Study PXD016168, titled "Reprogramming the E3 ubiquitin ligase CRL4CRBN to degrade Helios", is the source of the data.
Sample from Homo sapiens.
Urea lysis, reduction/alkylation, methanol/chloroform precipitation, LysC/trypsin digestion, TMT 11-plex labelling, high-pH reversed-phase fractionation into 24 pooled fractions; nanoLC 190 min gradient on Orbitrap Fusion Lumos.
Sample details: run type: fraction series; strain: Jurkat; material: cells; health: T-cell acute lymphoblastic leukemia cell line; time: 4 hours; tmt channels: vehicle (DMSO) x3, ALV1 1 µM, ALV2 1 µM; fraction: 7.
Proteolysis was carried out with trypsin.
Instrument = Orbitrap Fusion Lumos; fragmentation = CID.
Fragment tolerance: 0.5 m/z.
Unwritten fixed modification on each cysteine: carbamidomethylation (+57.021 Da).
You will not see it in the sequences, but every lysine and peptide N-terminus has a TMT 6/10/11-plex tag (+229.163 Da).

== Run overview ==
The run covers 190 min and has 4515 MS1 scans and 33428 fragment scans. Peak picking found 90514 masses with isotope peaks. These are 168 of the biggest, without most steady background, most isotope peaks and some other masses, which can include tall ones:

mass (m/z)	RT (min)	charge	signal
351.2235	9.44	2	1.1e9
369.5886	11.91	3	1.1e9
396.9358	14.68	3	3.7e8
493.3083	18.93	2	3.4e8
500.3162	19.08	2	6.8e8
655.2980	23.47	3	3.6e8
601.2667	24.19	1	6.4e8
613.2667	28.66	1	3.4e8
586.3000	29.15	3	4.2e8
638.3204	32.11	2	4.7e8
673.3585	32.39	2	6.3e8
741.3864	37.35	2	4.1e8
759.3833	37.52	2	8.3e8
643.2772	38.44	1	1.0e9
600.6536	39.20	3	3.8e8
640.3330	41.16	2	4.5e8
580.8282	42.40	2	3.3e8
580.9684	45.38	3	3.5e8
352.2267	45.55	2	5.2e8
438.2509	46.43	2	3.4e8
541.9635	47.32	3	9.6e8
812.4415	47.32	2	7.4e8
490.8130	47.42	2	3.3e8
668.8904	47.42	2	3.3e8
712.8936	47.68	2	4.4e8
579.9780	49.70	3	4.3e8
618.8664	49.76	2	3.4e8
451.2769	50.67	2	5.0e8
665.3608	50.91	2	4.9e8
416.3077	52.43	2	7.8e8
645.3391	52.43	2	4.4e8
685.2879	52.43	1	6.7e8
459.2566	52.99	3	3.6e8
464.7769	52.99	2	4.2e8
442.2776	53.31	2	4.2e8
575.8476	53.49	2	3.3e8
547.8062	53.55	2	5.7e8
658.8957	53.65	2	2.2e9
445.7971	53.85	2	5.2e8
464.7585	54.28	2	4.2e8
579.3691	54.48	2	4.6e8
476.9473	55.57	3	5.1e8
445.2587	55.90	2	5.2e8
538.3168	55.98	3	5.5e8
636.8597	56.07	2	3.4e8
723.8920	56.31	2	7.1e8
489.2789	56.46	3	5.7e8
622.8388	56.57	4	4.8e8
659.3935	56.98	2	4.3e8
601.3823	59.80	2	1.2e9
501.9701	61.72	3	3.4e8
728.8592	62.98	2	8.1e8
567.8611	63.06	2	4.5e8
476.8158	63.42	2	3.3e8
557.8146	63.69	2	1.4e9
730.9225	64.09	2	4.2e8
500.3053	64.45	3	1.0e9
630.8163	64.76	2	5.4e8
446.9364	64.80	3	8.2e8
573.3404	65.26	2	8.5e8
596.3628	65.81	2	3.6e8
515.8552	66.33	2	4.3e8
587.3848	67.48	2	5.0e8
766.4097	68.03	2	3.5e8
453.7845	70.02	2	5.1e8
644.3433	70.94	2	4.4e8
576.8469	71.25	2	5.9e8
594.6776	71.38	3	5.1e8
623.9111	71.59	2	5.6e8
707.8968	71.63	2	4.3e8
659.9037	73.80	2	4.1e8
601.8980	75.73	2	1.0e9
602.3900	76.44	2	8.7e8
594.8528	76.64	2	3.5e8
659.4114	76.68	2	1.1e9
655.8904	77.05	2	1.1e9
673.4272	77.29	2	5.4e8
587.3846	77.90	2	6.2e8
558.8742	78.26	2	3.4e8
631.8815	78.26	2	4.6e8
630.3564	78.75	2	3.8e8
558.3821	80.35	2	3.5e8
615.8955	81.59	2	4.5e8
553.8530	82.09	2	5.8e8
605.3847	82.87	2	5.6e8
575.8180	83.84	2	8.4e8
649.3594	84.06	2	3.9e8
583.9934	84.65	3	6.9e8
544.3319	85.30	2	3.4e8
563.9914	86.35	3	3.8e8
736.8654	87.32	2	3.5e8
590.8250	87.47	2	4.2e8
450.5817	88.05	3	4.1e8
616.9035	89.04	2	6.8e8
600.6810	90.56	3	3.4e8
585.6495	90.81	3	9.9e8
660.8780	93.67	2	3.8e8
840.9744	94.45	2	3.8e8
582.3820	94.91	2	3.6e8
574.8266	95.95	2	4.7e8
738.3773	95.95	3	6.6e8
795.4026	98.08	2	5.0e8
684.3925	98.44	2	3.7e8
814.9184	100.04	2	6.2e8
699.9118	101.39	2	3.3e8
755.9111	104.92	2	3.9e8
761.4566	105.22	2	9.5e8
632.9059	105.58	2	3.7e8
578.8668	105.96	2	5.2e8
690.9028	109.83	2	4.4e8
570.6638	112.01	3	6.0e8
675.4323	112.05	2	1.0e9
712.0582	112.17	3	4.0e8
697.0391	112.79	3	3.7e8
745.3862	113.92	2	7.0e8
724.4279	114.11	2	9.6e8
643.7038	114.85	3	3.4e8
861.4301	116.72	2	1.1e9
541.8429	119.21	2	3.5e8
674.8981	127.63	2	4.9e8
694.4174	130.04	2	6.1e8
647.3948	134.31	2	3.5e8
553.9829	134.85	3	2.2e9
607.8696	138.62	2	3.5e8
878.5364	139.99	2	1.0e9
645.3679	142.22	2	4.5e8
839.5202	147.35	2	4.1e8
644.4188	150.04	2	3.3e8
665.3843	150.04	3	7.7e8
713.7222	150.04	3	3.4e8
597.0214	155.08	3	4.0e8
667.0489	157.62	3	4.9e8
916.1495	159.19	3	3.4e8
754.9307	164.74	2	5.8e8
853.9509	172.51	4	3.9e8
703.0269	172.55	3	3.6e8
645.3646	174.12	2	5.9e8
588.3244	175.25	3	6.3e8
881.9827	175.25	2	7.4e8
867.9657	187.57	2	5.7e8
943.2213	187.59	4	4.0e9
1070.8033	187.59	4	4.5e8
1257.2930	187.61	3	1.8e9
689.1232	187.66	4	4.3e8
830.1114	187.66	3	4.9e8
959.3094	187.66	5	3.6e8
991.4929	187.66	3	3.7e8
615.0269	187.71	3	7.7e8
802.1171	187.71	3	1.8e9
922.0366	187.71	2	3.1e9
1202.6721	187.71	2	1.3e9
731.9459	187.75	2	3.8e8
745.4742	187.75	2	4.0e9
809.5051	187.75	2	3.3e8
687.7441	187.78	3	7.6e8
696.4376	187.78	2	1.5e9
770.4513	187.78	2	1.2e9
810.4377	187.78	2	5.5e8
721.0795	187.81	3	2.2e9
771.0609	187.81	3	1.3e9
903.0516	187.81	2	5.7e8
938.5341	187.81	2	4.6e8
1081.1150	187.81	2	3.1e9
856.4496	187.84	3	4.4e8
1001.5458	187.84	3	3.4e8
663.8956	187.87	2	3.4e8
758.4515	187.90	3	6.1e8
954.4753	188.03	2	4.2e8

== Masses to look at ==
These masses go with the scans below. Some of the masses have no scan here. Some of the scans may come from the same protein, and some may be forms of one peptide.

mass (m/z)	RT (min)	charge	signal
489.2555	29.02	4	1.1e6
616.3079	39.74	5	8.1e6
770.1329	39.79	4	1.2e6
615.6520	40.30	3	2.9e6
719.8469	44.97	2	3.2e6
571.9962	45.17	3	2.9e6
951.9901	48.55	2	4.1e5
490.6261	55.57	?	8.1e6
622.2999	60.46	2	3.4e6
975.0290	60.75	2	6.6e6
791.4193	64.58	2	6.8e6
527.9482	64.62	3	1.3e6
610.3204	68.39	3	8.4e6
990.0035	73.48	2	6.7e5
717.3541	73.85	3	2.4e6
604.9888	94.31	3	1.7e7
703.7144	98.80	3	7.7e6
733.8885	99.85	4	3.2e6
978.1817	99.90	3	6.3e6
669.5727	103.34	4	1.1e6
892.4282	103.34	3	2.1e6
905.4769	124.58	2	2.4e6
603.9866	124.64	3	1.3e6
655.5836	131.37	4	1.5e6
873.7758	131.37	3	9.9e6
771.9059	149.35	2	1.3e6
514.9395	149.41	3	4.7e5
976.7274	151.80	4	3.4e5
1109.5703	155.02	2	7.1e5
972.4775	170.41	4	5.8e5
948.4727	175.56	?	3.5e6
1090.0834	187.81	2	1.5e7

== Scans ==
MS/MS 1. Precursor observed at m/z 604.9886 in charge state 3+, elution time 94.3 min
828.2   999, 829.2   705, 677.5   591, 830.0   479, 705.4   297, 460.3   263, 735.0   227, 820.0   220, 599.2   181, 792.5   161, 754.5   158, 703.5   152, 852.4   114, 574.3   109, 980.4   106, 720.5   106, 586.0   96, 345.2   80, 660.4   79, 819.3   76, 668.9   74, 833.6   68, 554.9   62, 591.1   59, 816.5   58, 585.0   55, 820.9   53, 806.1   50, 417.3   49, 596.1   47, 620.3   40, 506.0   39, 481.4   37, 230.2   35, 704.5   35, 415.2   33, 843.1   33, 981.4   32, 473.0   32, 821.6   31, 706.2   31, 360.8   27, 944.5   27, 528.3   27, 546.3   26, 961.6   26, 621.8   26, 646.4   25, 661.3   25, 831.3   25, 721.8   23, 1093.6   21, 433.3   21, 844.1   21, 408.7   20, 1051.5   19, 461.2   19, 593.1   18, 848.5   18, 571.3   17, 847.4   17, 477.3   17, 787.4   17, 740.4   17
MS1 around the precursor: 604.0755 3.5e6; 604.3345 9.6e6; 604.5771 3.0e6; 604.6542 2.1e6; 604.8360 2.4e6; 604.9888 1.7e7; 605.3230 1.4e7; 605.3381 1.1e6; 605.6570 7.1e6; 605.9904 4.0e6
Ions assigned: 345.2 -> b1; 360.8 -> y4²⁺; 417.3 -> y5²⁺; 460.3 -> b2; 461.2 -> b2 M+1; 481.4 -> y6²⁺; 554.9 -> y7²⁺; 574.3 -> b3; 599.2 -> parent-H2O³⁺; 620.3 -> y8²⁺; 646.4 -> y3-NH3; 677.5 -> y9²⁺; 703.5 -> y4-NH3; 704.5 -> y4-NH3 M+1; 705.4 -> b4; 706.2 -> b4 M+1; 720.5 -> y4; 735.0 -> y10²⁺; 754.5 -> b9²⁺; 816.5 -> y5-NH3; 820.0 -> b10²⁺; 833.6 -> y5; 852.4 -> b5; 944.5 -> y6-NH3; 961.6 -> y6; 980.4 -> b6; 981.4 -> b6 M+1; 1093.6 -> b7
ID: DDNMFQIGKMR, probability 0.99

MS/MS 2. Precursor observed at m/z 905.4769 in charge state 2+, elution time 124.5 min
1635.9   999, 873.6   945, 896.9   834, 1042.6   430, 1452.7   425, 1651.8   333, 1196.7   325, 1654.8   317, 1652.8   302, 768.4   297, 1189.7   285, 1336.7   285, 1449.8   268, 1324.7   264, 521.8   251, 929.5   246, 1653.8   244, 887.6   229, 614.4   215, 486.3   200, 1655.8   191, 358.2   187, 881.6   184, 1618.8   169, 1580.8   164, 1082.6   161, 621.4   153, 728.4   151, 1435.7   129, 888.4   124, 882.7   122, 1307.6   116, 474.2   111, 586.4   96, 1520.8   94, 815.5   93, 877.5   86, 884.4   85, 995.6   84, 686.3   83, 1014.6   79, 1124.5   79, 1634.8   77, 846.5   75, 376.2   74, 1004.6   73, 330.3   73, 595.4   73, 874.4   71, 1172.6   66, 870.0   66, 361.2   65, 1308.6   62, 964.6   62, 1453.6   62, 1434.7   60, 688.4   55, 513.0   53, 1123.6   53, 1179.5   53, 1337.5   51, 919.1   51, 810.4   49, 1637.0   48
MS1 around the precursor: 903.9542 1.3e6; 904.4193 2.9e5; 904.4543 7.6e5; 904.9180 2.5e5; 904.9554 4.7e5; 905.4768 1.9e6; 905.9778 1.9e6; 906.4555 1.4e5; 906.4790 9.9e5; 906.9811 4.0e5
Ions assigned: 330.3 -> a1; 358.2 -> b1; 361.2 -> y3; 474.2 -> y4; 486.3 -> b2; 586.4 -> a3; 614.4 -> b3; 621.4 -> y5; 728.4 -> b4; 768.4 -> y6; 815.5 -> b5; 881.6 -> y7; 882.7 -> y7 M+1; 896.9 -> parent-H2O²⁺; 929.5 -> b6; 995.6 -> y8; 1014.6 -> a7; 1042.6 -> b7; 1082.6 -> y9; 1172.6 -> b8-NH3; 1179.5 -> y10-NH3; 1189.7 -> b8; 1196.7 -> y10; 1307.6 -> y11-NH3; 1308.6 -> y11-NH3 M+1; 1324.7 -> y11; 1336.7 -> b9; 1337.5 -> b9 M+1; 1434.7 -> y12-H2O; 1435.7 -> y12-NH3; 1449.8 -> b10; 1452.7 -> y12; 1453.6 -> y12 M+1; 1520.8 -> b11; 1618.8 -> b12-NH3; 1635.9 -> b12; 1637.0 -> b12 M+1
ID: QQQNSNIFFLADR, probability 0.99

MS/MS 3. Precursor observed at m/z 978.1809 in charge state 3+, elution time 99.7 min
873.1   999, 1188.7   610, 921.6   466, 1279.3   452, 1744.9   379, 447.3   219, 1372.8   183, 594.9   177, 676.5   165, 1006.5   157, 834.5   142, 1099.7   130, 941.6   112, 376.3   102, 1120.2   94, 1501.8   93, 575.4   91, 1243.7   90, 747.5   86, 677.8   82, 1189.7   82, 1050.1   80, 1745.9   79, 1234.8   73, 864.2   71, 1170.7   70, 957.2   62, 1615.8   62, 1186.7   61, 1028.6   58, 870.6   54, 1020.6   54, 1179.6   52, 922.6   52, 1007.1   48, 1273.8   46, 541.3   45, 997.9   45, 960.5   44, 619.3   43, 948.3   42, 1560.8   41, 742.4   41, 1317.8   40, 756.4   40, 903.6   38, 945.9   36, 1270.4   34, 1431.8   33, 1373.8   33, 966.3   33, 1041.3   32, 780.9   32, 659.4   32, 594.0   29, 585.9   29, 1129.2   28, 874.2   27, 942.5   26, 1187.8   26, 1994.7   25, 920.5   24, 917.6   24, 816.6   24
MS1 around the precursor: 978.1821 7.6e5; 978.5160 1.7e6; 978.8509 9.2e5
Ions assigned: 376.3 -> y1; 447.3 -> y2; 575.4 -> y3; 594.9 -> y10²⁺; 676.5 -> y4; 677.8 -> b12-H2O²⁺; 742.4 -> b13-H2O²⁺; 747.5 -> y5; 756.4 -> b5; 780.9 -> y13²⁺; 816.6 -> y6-H2O; 834.5 -> y6; 870.6 -> b6; 873.1 -> b15²⁺; 903.6 -> y7-H2O; 917.6 -> y16²⁺; 921.6 -> y7; 922.6 -> y7 M+1; 941.6 -> b7; 942.5 -> b7 M+1; 957.2 -> b17²⁺; 1006.5 -> b18²⁺; 1020.6 -> y8; 1028.6 -> b8; 1050.1 -> b19²⁺; 1099.7 -> b9; 1120.2 -> b21-H2O²⁺; 1129.2 -> b21²⁺; 1179.6 -> b22²⁺; 1186.7 -> b10; 1187.8 -> b10 M+1; 1188.7 -> y10; 1189.7 -> y10 M+1; 1234.8 -> b23-H2O²⁺; 1243.7 -> b23²⁺; 1273.8 -> b11; 1279.3 -> b24²⁺; 1317.8 -> y11; 1372.8 -> b12; 1373.8 -> b12 M+1; 1431.8 -> y12; 1501.8 -> b13; 1560.8 -> y13; 1615.8 -> b14; 1744.9 -> b15; 1745.9 -> b15 M+1
ID: IGENLNASASSVENEPAVSSATQAK, probability 0.99

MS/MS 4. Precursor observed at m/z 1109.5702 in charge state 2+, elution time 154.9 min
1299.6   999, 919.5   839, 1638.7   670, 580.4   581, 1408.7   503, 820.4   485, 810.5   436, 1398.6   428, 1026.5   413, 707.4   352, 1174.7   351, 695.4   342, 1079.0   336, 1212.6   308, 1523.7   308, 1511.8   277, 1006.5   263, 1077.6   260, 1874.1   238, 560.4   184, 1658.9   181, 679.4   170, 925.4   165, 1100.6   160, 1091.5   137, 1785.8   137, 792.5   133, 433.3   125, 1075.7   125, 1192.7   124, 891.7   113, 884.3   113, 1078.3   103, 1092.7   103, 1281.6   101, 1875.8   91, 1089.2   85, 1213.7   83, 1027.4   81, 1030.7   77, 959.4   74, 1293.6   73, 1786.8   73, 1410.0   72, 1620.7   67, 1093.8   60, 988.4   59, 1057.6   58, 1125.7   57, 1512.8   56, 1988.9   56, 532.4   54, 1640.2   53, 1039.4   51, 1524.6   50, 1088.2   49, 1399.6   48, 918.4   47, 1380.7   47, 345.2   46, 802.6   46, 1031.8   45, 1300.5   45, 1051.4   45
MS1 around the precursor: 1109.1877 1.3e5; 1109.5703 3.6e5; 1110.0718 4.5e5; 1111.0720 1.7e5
Ions assigned: 345.2 -> b1; 433.3 -> y2; 532.4 -> a3; 560.4 -> b3; 580.4 -> y3; 679.4 -> a4; 695.4 -> y4; 707.4 -> b4; 792.5 -> a5; 802.6 -> b5-H2O; 810.5 -> y5; 820.4 -> b5; 919.5 -> b6; 925.4 -> y6; 988.4 -> b7-H2O; 1006.5 -> b7; 1026.5 -> y7; 1027.4 -> y7 M+1; 1075.7 -> b8-H2O; 1100.6 -> parent-H2O²⁺; 1125.7 -> y8; 1174.7 -> b9-H2O; 1192.7 -> b9; 1212.6 -> y9; 1213.7 -> y9 M+1; 1281.6 -> y10-H2O; 1293.6 -> b10; 1299.6 -> y10; 1300.5 -> y10 M+1; 1398.6 -> y11; 1399.6 -> y11 M+1; 1408.7 -> b11; 1511.8 -> y12; 1512.8 -> y12 M+1; 1523.7 -> b12; 1524.6 -> b12 M+1; 1620.7 -> b13-H2O; 1638.7 -> b13; 1658.9 -> y13; 1785.8 -> b14; 1874.1 -> y15
ID: DSQFLVSSVTDDDFGK, probability 0.99

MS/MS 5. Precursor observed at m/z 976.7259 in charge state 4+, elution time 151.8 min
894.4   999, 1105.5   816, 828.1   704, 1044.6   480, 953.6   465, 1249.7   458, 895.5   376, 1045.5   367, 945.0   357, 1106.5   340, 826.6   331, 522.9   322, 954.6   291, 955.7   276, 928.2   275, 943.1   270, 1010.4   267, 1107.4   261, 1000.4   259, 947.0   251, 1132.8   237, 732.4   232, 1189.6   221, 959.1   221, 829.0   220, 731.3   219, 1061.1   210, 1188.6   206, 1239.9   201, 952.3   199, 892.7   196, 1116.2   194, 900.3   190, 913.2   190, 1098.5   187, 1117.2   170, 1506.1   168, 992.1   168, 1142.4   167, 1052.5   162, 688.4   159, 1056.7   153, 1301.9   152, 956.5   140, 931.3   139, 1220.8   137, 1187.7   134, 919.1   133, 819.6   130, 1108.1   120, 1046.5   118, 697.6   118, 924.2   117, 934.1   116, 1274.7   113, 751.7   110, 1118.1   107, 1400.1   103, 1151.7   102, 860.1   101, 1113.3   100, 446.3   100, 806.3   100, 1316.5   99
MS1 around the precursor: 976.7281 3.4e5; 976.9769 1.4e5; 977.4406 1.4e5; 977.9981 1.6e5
Ions assigned: 446.3 -> y4; 522.9 -> y10²⁺; 688.4 -> y7; 731.3 -> b4; 819.6 -> y8; 828.1 -> y16²⁺; 892.7 -> y17²⁺; 894.4 -> b5; 895.5 -> b5 M+1; 943.1 -> y18²⁺; 953.6 -> b16²⁺; 1010.4 -> b17²⁺; 1044.6 -> y10; 1045.5 -> y10 M+1; 1105.5 -> b7; 1106.5 -> b7 M+1; 1113.3 -> y21²⁺; 1116.2 -> b19-H2O²⁺; 1188.6 -> y12; 1220.8 -> y24²⁺; 1316.5 -> y13; 1400.1 -> y28²⁺
ID: QNMQYPNPGM[+15.9949]GSAGNLLTEPLQQGSPQMGGQTGLR with an M+1 precursor, probability 0.70; QNMQYPNPGM[+15.9949]GSAGN[+0.9840]LLTEPLQQGSPQMGGQTGLR, probability 0.10

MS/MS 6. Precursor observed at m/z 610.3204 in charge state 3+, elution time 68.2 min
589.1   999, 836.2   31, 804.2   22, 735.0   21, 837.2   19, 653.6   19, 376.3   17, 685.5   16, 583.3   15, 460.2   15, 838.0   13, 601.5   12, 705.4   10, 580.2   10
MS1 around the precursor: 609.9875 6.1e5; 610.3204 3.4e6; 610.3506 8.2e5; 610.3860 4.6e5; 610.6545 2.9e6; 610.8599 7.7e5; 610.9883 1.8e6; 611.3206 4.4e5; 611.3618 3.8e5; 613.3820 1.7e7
Ions assigned: nothing assigned
ID: DDNMFQIGKM[+15.9949]R, probability 0.50; DDNM[+15.9949]FQIGKMR, probability 0.10
The site of the modification is ambiguous.

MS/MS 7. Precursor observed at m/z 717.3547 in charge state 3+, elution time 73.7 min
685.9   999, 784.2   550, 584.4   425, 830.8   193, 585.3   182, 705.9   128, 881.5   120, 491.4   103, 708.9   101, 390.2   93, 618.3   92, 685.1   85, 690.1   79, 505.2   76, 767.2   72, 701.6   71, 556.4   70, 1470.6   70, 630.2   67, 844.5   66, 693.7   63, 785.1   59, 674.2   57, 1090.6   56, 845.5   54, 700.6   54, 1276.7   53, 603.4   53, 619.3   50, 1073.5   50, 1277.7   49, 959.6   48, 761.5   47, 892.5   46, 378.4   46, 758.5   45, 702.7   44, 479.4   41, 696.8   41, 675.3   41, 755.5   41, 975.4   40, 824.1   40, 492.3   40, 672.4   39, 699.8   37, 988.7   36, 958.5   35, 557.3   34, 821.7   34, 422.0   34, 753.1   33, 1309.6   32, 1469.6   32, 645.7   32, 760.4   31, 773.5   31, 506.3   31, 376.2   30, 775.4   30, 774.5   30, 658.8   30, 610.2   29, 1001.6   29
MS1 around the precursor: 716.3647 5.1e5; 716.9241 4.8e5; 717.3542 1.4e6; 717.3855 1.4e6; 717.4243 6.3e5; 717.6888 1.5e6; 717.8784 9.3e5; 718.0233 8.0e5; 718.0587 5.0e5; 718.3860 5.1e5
Ions assigned: 390.2 -> y4; 479.4 -> y9²⁺; 505.2 -> y5; 506.3 -> y5 M+1; 584.4 -> b4; 585.3 -> b4 M+1; 618.3 -> y6; 755.5 -> y7; 784.2 -> y15²⁺; 892.5 -> b8; 988.7 -> b18²⁺; 1469.6 -> y14
ID: SGPLPPGGWDDSHLDSAGR, probability 0.99

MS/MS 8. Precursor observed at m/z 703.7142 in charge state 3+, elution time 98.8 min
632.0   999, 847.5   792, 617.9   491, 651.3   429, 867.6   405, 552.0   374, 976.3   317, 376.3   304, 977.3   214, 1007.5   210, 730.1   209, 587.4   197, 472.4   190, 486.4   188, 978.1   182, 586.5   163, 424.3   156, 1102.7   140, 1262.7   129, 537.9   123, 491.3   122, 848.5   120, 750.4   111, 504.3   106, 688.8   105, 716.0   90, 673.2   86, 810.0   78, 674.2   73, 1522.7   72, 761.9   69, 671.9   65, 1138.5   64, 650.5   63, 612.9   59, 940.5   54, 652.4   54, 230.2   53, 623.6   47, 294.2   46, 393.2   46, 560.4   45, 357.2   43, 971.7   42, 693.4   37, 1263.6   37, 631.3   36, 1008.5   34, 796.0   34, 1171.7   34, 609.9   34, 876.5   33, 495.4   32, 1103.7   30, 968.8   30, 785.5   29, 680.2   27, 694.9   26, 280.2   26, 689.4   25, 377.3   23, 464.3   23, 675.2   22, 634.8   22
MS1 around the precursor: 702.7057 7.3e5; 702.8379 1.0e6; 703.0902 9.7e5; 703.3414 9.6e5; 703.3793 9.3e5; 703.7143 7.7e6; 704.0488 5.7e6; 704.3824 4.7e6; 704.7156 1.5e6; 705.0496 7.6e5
Ions assigned: 294.2 -> b1²⁺; 376.3 -> y1; 377.3 -> y1 M+1; 424.3 -> y5²⁺; 486.4 -> b4²⁺; 491.3 -> y2; 495.4 -> y6-H2O²⁺; 504.3 -> y6²⁺; 552.0 -> b5²⁺; 587.4 -> b1; 632.0 -> b6²⁺; 651.3 -> y3; 652.4 -> y3 M+1; 730.1 -> b8²⁺; 750.4 -> y4; 761.9 -> y10²⁺; 785.5 -> b3; 810.0 -> b9²⁺; 847.5 -> y5; 848.5 -> y5 M+1; 867.6 -> b10²⁺; 971.7 -> b4; 1007.5 -> y6; 1008.5 -> y6 M+1; 1102.7 -> b5; 1103.7 -> b5 M+1; 1138.5 -> y7; 1262.7 -> b6; 1263.6 -> b6 M+1; 1522.7 -> y10
ID: KPTWMCPVCDK, probability 0.99

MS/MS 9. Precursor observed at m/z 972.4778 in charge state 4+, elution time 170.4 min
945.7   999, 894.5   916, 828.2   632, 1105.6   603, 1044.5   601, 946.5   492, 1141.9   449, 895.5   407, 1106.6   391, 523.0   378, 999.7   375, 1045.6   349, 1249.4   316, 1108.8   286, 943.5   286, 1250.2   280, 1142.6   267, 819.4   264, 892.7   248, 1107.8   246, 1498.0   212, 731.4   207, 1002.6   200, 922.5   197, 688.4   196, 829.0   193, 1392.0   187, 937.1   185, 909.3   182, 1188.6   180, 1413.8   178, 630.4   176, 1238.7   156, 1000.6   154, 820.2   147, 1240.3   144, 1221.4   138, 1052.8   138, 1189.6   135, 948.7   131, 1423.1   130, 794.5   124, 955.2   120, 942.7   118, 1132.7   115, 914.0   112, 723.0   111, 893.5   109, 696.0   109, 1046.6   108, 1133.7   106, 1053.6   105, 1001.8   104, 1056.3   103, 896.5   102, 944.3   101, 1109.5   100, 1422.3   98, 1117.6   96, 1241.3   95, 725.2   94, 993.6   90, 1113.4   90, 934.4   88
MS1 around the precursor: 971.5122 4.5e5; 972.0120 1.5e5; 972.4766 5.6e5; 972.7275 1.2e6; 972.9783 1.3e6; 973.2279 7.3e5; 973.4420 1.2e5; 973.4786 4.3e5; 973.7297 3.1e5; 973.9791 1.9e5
Ions assigned: 523.0 -> y10²⁺; 688.4 -> y7; 723.0 -> y14²⁺; 731.4 -> b4; 819.4 -> y8; 820.2 -> y8 M+1; 828.2 -> y16²⁺; 892.7 -> y17²⁺; 894.5 -> b5; 895.5 -> b5 M+1; 945.7 -> b16²⁺; 999.7 -> y19²⁺; 1044.5 -> y10; 1045.6 -> y10 M+1; 1052.8 -> b18²⁺; 1056.3 -> y20²⁺; 1105.6 -> b7; 1106.6 -> b7 M+1; 1113.4 -> y21²⁺; 1132.7 -> y22-H2O²⁺; 1141.9 -> y22²⁺; 1188.6 -> y12; 1189.6 -> y12 M+1; 1240.3 -> y25-H2O²⁺; 1249.4 -> y25²⁺; 1392.0 -> y28²⁺; 1422.3 -> b25²⁺
ID: QNMQYPNPGMGSAGNLLTEPLQQGSPQMGGQTGLR, probability 0.90

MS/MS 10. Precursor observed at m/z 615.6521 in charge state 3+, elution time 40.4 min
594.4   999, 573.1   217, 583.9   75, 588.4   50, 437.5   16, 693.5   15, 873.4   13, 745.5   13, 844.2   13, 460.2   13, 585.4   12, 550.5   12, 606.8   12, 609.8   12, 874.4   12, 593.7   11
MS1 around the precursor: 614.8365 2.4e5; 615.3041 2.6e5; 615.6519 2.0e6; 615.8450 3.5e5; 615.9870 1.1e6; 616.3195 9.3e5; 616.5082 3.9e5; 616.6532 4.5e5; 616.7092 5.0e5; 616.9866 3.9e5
Ions assigned: 583.9 -> b8²⁺
ID: DDNM[+15.9949]FQIGKM[+15.9949]R, probability 0.60

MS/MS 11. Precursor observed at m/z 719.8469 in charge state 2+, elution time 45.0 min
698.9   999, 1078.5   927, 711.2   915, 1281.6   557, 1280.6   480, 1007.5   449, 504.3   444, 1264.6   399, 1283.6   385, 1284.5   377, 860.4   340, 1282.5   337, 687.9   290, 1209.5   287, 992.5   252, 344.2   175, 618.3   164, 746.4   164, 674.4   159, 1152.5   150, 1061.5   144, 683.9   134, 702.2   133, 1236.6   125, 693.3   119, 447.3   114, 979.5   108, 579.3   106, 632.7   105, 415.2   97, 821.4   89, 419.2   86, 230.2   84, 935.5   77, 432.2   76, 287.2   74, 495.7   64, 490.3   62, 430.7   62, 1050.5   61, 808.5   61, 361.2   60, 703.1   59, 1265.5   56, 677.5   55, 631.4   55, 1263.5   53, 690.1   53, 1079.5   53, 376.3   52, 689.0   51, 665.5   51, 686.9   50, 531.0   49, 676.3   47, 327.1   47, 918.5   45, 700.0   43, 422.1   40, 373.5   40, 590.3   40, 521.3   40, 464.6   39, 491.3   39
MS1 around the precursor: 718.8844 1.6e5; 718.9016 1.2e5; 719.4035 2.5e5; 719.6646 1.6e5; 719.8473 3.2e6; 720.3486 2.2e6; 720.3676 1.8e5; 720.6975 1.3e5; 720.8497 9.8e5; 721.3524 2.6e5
Ions assigned: 287.2 -> b1; 344.2 -> y2-NH3; 361.2 -> y2; 415.2 -> y3-NH3; 419.2 -> a2; 432.2 -> y3; 447.3 -> b2; 504.3 -> b3; 579.3 -> y4; 590.3 -> a4; 618.3 -> b4; 676.3 -> y5-NH3; 693.3 -> y5; 711.2 -> parent-H2O²⁺; 746.4 -> b5; 821.4 -> y6; 860.4 -> b6; 918.5 -> y7-NH3; 935.5 -> y7; 979.5 -> a7; 992.5 -> y8; 1007.5 -> b7; 1050.5 -> a8; 1061.5 -> b8-NH3; 1078.5 -> b8; 1079.5 -> b8 M+1; 1152.5 -> y9; 1236.6 -> a9; 1264.6 -> b9; 1265.5 -> b9 M+1
ID: GCGNQNFAWR, probability 0.99

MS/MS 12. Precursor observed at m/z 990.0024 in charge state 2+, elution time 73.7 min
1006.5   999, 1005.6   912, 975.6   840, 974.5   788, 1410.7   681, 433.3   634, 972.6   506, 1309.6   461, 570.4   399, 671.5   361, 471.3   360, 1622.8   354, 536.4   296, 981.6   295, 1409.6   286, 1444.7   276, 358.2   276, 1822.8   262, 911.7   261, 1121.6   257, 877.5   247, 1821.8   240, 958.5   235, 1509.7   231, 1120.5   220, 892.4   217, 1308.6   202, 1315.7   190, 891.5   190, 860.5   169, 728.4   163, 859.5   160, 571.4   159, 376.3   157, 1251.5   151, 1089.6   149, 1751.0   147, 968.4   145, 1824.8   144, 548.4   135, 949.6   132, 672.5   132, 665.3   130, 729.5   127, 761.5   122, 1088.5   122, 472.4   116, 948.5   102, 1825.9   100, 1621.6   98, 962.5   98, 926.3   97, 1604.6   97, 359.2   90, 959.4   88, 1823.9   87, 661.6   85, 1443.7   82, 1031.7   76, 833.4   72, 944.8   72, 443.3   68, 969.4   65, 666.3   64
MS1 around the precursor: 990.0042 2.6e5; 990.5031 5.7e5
Ions assigned: 358.2 -> b1; 359.2 -> b1 M+1; 376.3 -> y1; 443.3 -> a2; 471.3 -> b2; 472.4 -> b2 M+1; 536.4 -> y2; 570.4 -> b3; 571.4 -> b3 M+1; 665.3 -> y3; 666.3 -> y3 M+1; 671.5 -> b4; 672.5 -> b4 M+1; 728.4 -> b5; 859.5 -> b6; 891.5 -> y5; 948.5 -> y6; 974.5 -> b7; 1005.6 -> y7; 1031.7 -> b8; 1088.5 -> b9; 1120.5 -> y8; 1251.5 -> y9; 1308.6 -> y10; 1409.6 -> y11; 1443.7 -> b12
ID: QLVTGMDGGPEECK, probability 0.99

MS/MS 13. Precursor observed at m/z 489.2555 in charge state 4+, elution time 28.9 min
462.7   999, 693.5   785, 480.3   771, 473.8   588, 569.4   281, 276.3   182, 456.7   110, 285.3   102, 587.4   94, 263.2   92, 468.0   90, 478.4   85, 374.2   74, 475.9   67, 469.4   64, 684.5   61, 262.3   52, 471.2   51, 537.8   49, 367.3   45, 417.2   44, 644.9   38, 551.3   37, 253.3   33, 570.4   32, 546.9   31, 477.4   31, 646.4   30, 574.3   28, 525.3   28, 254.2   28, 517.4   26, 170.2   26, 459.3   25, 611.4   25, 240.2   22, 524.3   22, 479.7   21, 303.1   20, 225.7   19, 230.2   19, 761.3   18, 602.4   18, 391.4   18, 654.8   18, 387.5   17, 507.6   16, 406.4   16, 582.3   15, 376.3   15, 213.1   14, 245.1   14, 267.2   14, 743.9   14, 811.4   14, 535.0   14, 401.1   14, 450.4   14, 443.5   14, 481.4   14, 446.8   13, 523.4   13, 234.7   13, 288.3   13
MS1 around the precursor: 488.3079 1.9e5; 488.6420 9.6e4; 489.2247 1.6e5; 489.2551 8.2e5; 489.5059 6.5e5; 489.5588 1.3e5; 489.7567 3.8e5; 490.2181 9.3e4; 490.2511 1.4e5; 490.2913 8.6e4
Ions assigned: 276.3 -> b3-H2O²⁺; 285.3 -> b3²⁺; 367.3 -> b1; 456.7 -> y12-H2O³⁺; 462.7 -> y12³⁺; 468.0 -> b2; 479.7 -> y8²⁺; 524.3 -> y4; 551.3 -> b3-H2O; 569.4 -> b3; 570.4 -> b3 M+1; 587.4 -> y10²⁺; 644.9 -> y11²⁺; 693.5 -> y12²⁺
ID: HTTPDSQFGTEHVLR, probability 0.99

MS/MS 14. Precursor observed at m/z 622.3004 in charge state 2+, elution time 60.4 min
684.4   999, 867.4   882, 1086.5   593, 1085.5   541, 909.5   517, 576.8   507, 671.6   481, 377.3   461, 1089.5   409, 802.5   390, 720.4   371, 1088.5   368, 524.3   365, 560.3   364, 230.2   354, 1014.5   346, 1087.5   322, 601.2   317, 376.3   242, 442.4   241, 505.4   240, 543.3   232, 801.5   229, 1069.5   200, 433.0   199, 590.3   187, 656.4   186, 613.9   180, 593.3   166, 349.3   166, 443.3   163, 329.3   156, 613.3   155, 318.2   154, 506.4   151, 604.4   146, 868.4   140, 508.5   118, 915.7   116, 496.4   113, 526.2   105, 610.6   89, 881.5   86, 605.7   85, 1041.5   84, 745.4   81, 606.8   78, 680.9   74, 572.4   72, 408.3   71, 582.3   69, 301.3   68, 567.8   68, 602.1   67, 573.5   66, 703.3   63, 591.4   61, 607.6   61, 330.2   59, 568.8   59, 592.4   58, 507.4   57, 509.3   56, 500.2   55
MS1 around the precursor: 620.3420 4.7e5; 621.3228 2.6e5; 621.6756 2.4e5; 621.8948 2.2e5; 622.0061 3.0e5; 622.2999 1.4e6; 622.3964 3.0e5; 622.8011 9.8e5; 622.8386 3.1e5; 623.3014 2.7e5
Ions assigned: 318.2 -> y2-NH3; 349.3 -> a1; 377.3 -> b1; 496.4 -> a2; 524.3 -> b2; 543.3 -> y4-NH3; 560.3 -> y4; 613.3 -> parent-H2O²⁺; 656.4 -> a3; 684.4 -> b3; 703.3 -> y5-NH3; 720.4 -> y5; 867.4 -> y6; 868.4 -> y6 M+1; 881.5 -> a5; 909.5 -> b5; 1041.5 -> a6; 1069.5 -> b6
ID: FFCPQCR, probability 0.99

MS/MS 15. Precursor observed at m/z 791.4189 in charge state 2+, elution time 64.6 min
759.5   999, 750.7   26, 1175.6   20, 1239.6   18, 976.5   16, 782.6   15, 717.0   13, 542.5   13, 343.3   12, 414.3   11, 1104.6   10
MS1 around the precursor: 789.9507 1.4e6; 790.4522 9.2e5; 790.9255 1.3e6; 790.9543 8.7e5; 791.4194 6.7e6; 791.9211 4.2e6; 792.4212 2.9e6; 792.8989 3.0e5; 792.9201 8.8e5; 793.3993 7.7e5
Ions assigned: 343.3 -> b1; 414.3 -> b2; 542.5 -> b3; 759.5 -> b5-NH3
ID: LAQM[+15.9949]SICSSLAR, probability 0.90

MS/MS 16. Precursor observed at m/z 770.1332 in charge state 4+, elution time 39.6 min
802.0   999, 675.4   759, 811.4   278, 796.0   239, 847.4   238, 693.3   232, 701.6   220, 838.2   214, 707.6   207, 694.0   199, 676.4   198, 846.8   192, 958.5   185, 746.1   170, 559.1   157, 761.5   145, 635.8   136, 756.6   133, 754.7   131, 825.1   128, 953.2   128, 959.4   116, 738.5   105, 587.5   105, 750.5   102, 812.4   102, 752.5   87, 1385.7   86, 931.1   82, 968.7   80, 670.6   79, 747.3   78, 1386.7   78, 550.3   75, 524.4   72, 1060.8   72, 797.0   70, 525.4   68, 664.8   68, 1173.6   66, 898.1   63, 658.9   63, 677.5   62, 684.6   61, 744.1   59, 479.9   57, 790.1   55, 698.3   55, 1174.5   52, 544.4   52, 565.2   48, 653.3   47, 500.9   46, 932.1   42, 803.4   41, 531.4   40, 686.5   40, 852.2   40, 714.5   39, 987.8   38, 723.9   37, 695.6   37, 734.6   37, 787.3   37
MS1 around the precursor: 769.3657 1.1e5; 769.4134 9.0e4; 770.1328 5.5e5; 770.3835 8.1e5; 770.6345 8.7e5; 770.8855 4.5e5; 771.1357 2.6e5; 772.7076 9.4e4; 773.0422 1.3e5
Compared with scan 13, the neutral mass is about 1123.51 Da heavier. The peaks in common include that scan's y4, y8²⁺, y10²⁺ and y12²⁺.
Ions assigned: 479.9 -> y8²⁺; 524.4 -> y4; 587.5 -> y10²⁺; 635.8 -> b16³⁺ or y11-H2O²⁺; 653.3 -> y5; 675.4 -> b5; 676.4 -> b5 M+1; 693.3 -> y12²⁺; 744.1 -> y13²⁺; 746.1 -> b12²⁺ or y19³⁺; 756.6 -> b19³⁺; 802.0 -> y21³⁺; 811.4 -> y7; 812.4 -> y7 M+1; 931.1 -> b24³⁺ or y25³⁺; 953.2 -> b16²⁺; 958.5 -> y8; 959.4 -> y8 M+1; 968.7 -> b25³⁺; 1173.6 -> y10; 1174.5 -> y10 M+1; 1385.7 -> y12
ID: GSSVDAPPRPCHTTPDSQFGTEHVLR, probability 0.99

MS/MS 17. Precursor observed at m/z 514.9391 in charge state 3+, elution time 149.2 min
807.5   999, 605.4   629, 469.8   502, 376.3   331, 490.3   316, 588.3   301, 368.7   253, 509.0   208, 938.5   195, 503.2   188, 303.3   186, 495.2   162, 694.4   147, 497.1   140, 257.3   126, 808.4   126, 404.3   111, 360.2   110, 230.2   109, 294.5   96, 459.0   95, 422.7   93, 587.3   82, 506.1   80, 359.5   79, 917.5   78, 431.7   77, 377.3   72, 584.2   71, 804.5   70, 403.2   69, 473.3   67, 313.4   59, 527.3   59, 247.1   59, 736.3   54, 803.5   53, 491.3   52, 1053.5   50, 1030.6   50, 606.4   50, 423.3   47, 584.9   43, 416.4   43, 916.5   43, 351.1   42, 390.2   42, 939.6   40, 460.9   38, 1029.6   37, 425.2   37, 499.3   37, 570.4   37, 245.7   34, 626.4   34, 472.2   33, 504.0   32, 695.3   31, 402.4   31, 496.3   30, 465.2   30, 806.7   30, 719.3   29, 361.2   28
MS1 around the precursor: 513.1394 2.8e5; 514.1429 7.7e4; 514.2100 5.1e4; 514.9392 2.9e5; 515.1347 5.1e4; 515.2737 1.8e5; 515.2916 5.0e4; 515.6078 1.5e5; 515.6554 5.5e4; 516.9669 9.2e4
Ions assigned: 303.3 -> y3²⁺; 360.2 -> y4-NH3²⁺ or y4-H2O²⁺; 368.7 -> y4²⁺; 376.3 -> y1; 377.3 -> y1 M+1; 404.3 -> b4²⁺; 425.2 -> y5²⁺; 469.8 -> b5²⁺; 473.3 -> y2-NH3; 490.3 -> y2; 491.3 -> y2 M+1; 509.0 -> parent-H2O³⁺; 527.3 -> b6²⁺; 587.3 -> y3-H2O; 588.3 -> y3-NH3; 605.4 -> y3; 606.4 -> y3 M+1; 694.4 -> b3; 695.3 -> b3 M+1; 736.3 -> y4; 807.5 -> b4; 808.4 -> b4 M+1; 938.5 -> b5; 939.6 -> b5 M+1; 1053.5 -> b6
ID: WYDLMDNK, probability 0.99

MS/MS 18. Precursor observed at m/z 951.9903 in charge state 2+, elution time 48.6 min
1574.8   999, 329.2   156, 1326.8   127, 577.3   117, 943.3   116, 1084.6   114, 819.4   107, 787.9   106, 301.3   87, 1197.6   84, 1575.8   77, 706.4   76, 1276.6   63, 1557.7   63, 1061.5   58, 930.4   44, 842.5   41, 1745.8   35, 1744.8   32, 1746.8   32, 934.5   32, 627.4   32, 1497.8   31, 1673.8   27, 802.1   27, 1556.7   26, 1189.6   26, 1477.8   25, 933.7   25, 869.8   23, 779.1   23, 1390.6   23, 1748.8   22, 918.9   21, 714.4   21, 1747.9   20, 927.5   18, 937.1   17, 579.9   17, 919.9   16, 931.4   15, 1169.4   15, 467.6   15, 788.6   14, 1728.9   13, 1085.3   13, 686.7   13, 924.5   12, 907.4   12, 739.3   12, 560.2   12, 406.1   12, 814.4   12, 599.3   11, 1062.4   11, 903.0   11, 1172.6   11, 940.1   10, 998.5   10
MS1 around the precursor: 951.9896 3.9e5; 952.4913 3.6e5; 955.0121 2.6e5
Ions assigned: 301.3 -> a1; 329.2 -> b1; 577.3 -> y6; 627.4 -> b4; 706.4 -> y7; 714.4 -> b5; 779.1 -> y15-H2O²⁺; 787.9 -> y15²⁺; 819.4 -> y8; 842.5 -> b6; 930.4 -> y9-H2O; 943.3 -> parent-H2O²⁺; 1061.5 -> y10; 1062.4 -> y10 M+1; 1084.6 -> b8; 1189.6 -> y11; 1197.6 -> b9; 1276.6 -> y12; 1326.8 -> b10; 1390.6 -> y13; 1477.8 -> y14; 1497.8 -> b12; 1556.7 -> y15-H2O; 1557.7 -> y15-NH3; 1574.8 -> y15; 1575.8 -> y15 M+1; 1728.9 -> b15
ID: VPSNSQLEIEGNSSGR, probability 0.99

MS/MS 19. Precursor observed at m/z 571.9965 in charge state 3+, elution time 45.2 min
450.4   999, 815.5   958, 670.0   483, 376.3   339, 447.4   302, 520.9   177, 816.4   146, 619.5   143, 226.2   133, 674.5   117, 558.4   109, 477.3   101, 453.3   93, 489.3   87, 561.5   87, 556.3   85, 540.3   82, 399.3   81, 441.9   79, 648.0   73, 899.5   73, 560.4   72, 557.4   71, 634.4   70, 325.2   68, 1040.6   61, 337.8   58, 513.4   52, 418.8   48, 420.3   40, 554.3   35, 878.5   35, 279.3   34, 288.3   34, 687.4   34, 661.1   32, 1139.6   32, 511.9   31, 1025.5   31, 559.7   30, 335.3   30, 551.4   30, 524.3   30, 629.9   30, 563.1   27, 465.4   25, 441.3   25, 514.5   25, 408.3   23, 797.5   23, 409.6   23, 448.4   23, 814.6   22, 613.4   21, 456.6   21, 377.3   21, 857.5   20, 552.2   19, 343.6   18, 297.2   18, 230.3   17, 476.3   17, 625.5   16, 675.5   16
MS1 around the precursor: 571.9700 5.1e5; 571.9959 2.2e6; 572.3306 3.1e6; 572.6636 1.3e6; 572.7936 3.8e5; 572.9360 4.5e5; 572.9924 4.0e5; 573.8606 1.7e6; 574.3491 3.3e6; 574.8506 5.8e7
Ions assigned: 288.3 -> y3²⁺; 337.8 -> y4²⁺; 376.3 -> y1; 377.3 -> y1 M+1; 399.3 -> b5-H2O²⁺; 408.3 -> b5²⁺; 447.4 -> y2; 448.4 -> y2 M+1; 450.4 -> y6²⁺; 489.3 -> b2; 520.9 -> b7²⁺; 556.3 -> y8-NH3²⁺ or y8-H2O²⁺; 558.4 -> a3 or y3-NH3; 561.5 -> b8-H2O²⁺; 613.4 -> y9²⁺; 634.4 -> b9²⁺; 670.0 -> b10²⁺; 674.5 -> y4; 675.5 -> y4 M+1; 687.4 -> b4; 797.5 -> b5-H2O; 815.5 -> b5; 816.4 -> b5 M+1; 899.5 -> y6; 1040.6 -> b7; 1139.6 -> b8
ID: QMPTQPQVQAK, probability 0.99

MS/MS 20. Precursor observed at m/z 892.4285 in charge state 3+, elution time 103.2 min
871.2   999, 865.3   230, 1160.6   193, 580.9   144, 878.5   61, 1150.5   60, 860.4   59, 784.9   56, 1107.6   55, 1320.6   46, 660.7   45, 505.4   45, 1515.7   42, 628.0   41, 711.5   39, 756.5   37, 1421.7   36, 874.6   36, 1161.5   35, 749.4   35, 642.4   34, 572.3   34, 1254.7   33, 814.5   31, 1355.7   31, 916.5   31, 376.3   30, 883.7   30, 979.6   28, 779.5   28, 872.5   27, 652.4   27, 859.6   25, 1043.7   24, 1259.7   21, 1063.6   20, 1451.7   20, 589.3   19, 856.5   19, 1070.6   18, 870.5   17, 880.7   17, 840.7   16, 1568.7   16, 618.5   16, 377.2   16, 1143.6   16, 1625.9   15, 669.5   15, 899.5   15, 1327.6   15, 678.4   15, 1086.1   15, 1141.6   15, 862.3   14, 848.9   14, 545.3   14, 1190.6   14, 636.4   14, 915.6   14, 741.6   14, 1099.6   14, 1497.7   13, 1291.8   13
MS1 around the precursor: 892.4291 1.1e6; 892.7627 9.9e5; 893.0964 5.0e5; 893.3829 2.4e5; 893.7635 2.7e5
Ions assigned: 376.3 -> y1; 505.4 -> y2; 580.9 -> y7²⁺; 628.0 -> b9²⁺; 642.4 -> y3; 660.7 -> y8²⁺; 711.5 -> y9²⁺; 749.4 -> b5; 756.5 -> y4; 784.9 -> y10²⁺; 860.4 -> b6-H2O; 871.2 -> b13-H2O²⁺; 878.5 -> b6; 916.5 -> y5; 979.6 -> b7; 1063.6 -> y6; 1107.6 -> b8; 1160.6 -> y7; 1161.5 -> y7 M+1; 1254.7 -> b9; 1320.6 -> y8; 1355.7 -> b10; 1421.7 -> y9; 1515.7 -> b11; 1568.7 -> y10
ID: M[+15.9949]TGTLETQFTCPFCNHEK, probability 0.99

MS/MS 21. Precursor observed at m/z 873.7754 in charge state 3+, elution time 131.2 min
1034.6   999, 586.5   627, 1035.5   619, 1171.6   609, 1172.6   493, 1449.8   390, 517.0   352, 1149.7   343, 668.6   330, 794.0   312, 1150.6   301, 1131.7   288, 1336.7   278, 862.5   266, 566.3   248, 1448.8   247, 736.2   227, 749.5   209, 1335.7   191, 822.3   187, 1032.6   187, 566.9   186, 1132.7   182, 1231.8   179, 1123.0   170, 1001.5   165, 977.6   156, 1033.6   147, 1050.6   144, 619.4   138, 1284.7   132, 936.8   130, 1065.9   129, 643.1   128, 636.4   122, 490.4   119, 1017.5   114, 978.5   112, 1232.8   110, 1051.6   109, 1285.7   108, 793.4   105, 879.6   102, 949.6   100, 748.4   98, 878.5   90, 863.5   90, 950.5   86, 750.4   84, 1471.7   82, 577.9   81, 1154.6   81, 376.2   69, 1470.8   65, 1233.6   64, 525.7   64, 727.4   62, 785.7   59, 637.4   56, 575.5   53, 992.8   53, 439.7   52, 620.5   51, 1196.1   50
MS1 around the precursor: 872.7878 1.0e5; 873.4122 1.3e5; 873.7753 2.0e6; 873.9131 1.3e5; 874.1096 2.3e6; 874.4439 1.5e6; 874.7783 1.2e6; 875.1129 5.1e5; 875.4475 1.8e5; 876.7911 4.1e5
Ions assigned: 376.2 -> y1; 439.7 -> b5²⁺; 490.4 -> y2; 525.7 -> b7²⁺; 586.5 -> y8²⁺; 619.4 -> y3; 620.5 -> y3 M+1; 636.4 -> b3; 637.4 -> b3 M+1; 643.1 -> y9²⁺; 668.6 -> b9²⁺; 736.2 -> y10²⁺; 748.4 -> y4; 749.5 -> b4; 750.4 -> b4 M+1; 785.7 -> y11²⁺; 793.4 -> b11²⁺; 822.3 -> b12²⁺; 862.5 -> y5; 863.5 -> y5 M+1; 878.5 -> b5; 879.6 -> b13²⁺; 936.8 -> b14²⁺; 949.6 -> b6; 977.6 -> y6; 978.5 -> y6 M+1; 1017.5 -> y7-NH3; 1032.6 -> b7-H2O; 1034.6 -> y7; 1035.5 -> y7 M+1; 1050.6 -> b7; 1051.6 -> b7 M+1; 1149.7 -> b8; 1150.6 -> b8 M+1; 1154.6 -> y8-NH3; 1171.6 -> y8; 1172.6 -> y8 M+1; 1284.7 -> y9; 1285.7 -> y9 M+1; 1335.7 -> b9; 1448.8 -> b10; 1470.8 -> y10
ID: ENYLEATVWIHGDNEENK, probability 0.99

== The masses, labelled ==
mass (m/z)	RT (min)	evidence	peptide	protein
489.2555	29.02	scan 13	HTTPDSQFGTEHVLR	ESYT1
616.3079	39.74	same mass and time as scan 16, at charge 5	GSSVDAPPRPCHTTPDSQFGTEHVLR	ESYT1
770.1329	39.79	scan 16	GSSVDAPPRPCHTTPDSQFGTEHVLR	ESYT1
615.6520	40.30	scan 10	DDNM[+15.9949]FQIGKM[+15.9949]R (uncertain)	SUB1, if the peptide is right
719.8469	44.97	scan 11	GCGNQNFAWR	EWSR1
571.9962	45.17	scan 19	QMPTQPQVQAK	EP300
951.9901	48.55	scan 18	VPSNSQLEIEGNSSGR	SMARCA2
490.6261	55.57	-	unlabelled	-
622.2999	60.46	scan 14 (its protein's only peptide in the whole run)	FFCPQCR	HSCB (rests on one peptide)
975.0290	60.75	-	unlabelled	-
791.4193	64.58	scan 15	LAQM[+15.9949]SICSSLAR	BPNT1
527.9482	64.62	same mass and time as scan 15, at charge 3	LAQM[+15.9949]SICSSLAR	BPNT1
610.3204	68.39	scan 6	DDNMFQIGKM[+15.9949]R (only a guess)	SUB1, if the peptide is right
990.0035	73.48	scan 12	QLVTGMDGGPEECK	ICE2
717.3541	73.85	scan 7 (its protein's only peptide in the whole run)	SGPLPPGGWDDSHLDSAGR	SLC33A1 (rests on one peptide)
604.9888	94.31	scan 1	DDNMFQIGKMR	SUB1
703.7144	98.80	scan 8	KPTWMCPVCDK	PIAS4
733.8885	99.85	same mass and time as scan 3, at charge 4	IGENLNASASSVENEPAVSSATQAK	ICE2
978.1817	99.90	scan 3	IGENLNASASSVENEPAVSSATQAK	ICE2
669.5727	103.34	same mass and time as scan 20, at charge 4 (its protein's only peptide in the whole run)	M[+15.9949]TGTLETQFTCPFCNHEK	ELOF1 (rests on one peptide)
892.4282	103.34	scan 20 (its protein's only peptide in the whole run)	M[+15.9949]TGTLETQFTCPFCNHEK	ELOF1 (rests on one peptide)
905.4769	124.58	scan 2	QQQNSNIFFLADR	ASDURF
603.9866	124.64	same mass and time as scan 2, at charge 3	QQQNSNIFFLADR	ASDURF
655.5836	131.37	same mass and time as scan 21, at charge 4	ENYLEATVWIHGDNEENK	DIS3
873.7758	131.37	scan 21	ENYLEATVWIHGDNEENK	DIS3
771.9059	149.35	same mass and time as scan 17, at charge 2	WYDLMDNK	ESYT1
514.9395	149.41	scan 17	WYDLMDNK	ESYT1
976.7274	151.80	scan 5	QNMQYPNPGM[+15.9949]GSAGNLLTEPLQQGSPQMGGQTGLR with an M+1 precursor (uncertain)	EP300, if the peptide is right
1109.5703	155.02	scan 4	DSQFLVSSVTDDDFGK	NFXL1
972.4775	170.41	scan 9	QNMQYPNPGMGSAGNLLTEPLQQGSPQMGGQTGLR	EP300
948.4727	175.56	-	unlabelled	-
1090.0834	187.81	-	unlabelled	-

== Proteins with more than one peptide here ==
- Scans 3 and 12: 2 peptides of Little elongation complex subunit 2 (ICE2, Q659A1). These scans cover residues 51-75 and 469-482 of its 982 residues.
- Scans 9 and 19: 2 peptides of Histone acetyltransferase p300 (EP300, Q09472). These scans cover residues 203-237 and 479-489 of its 2414 residues. Scan 5 may belong here too.
- Scans 13, 16 and 17: 3 peptides of Extended synaptotagmin-1 (ESYT1, Q9BSJ8). These scans cover residues 625-650 and 1092-1099 of its 1104 residues.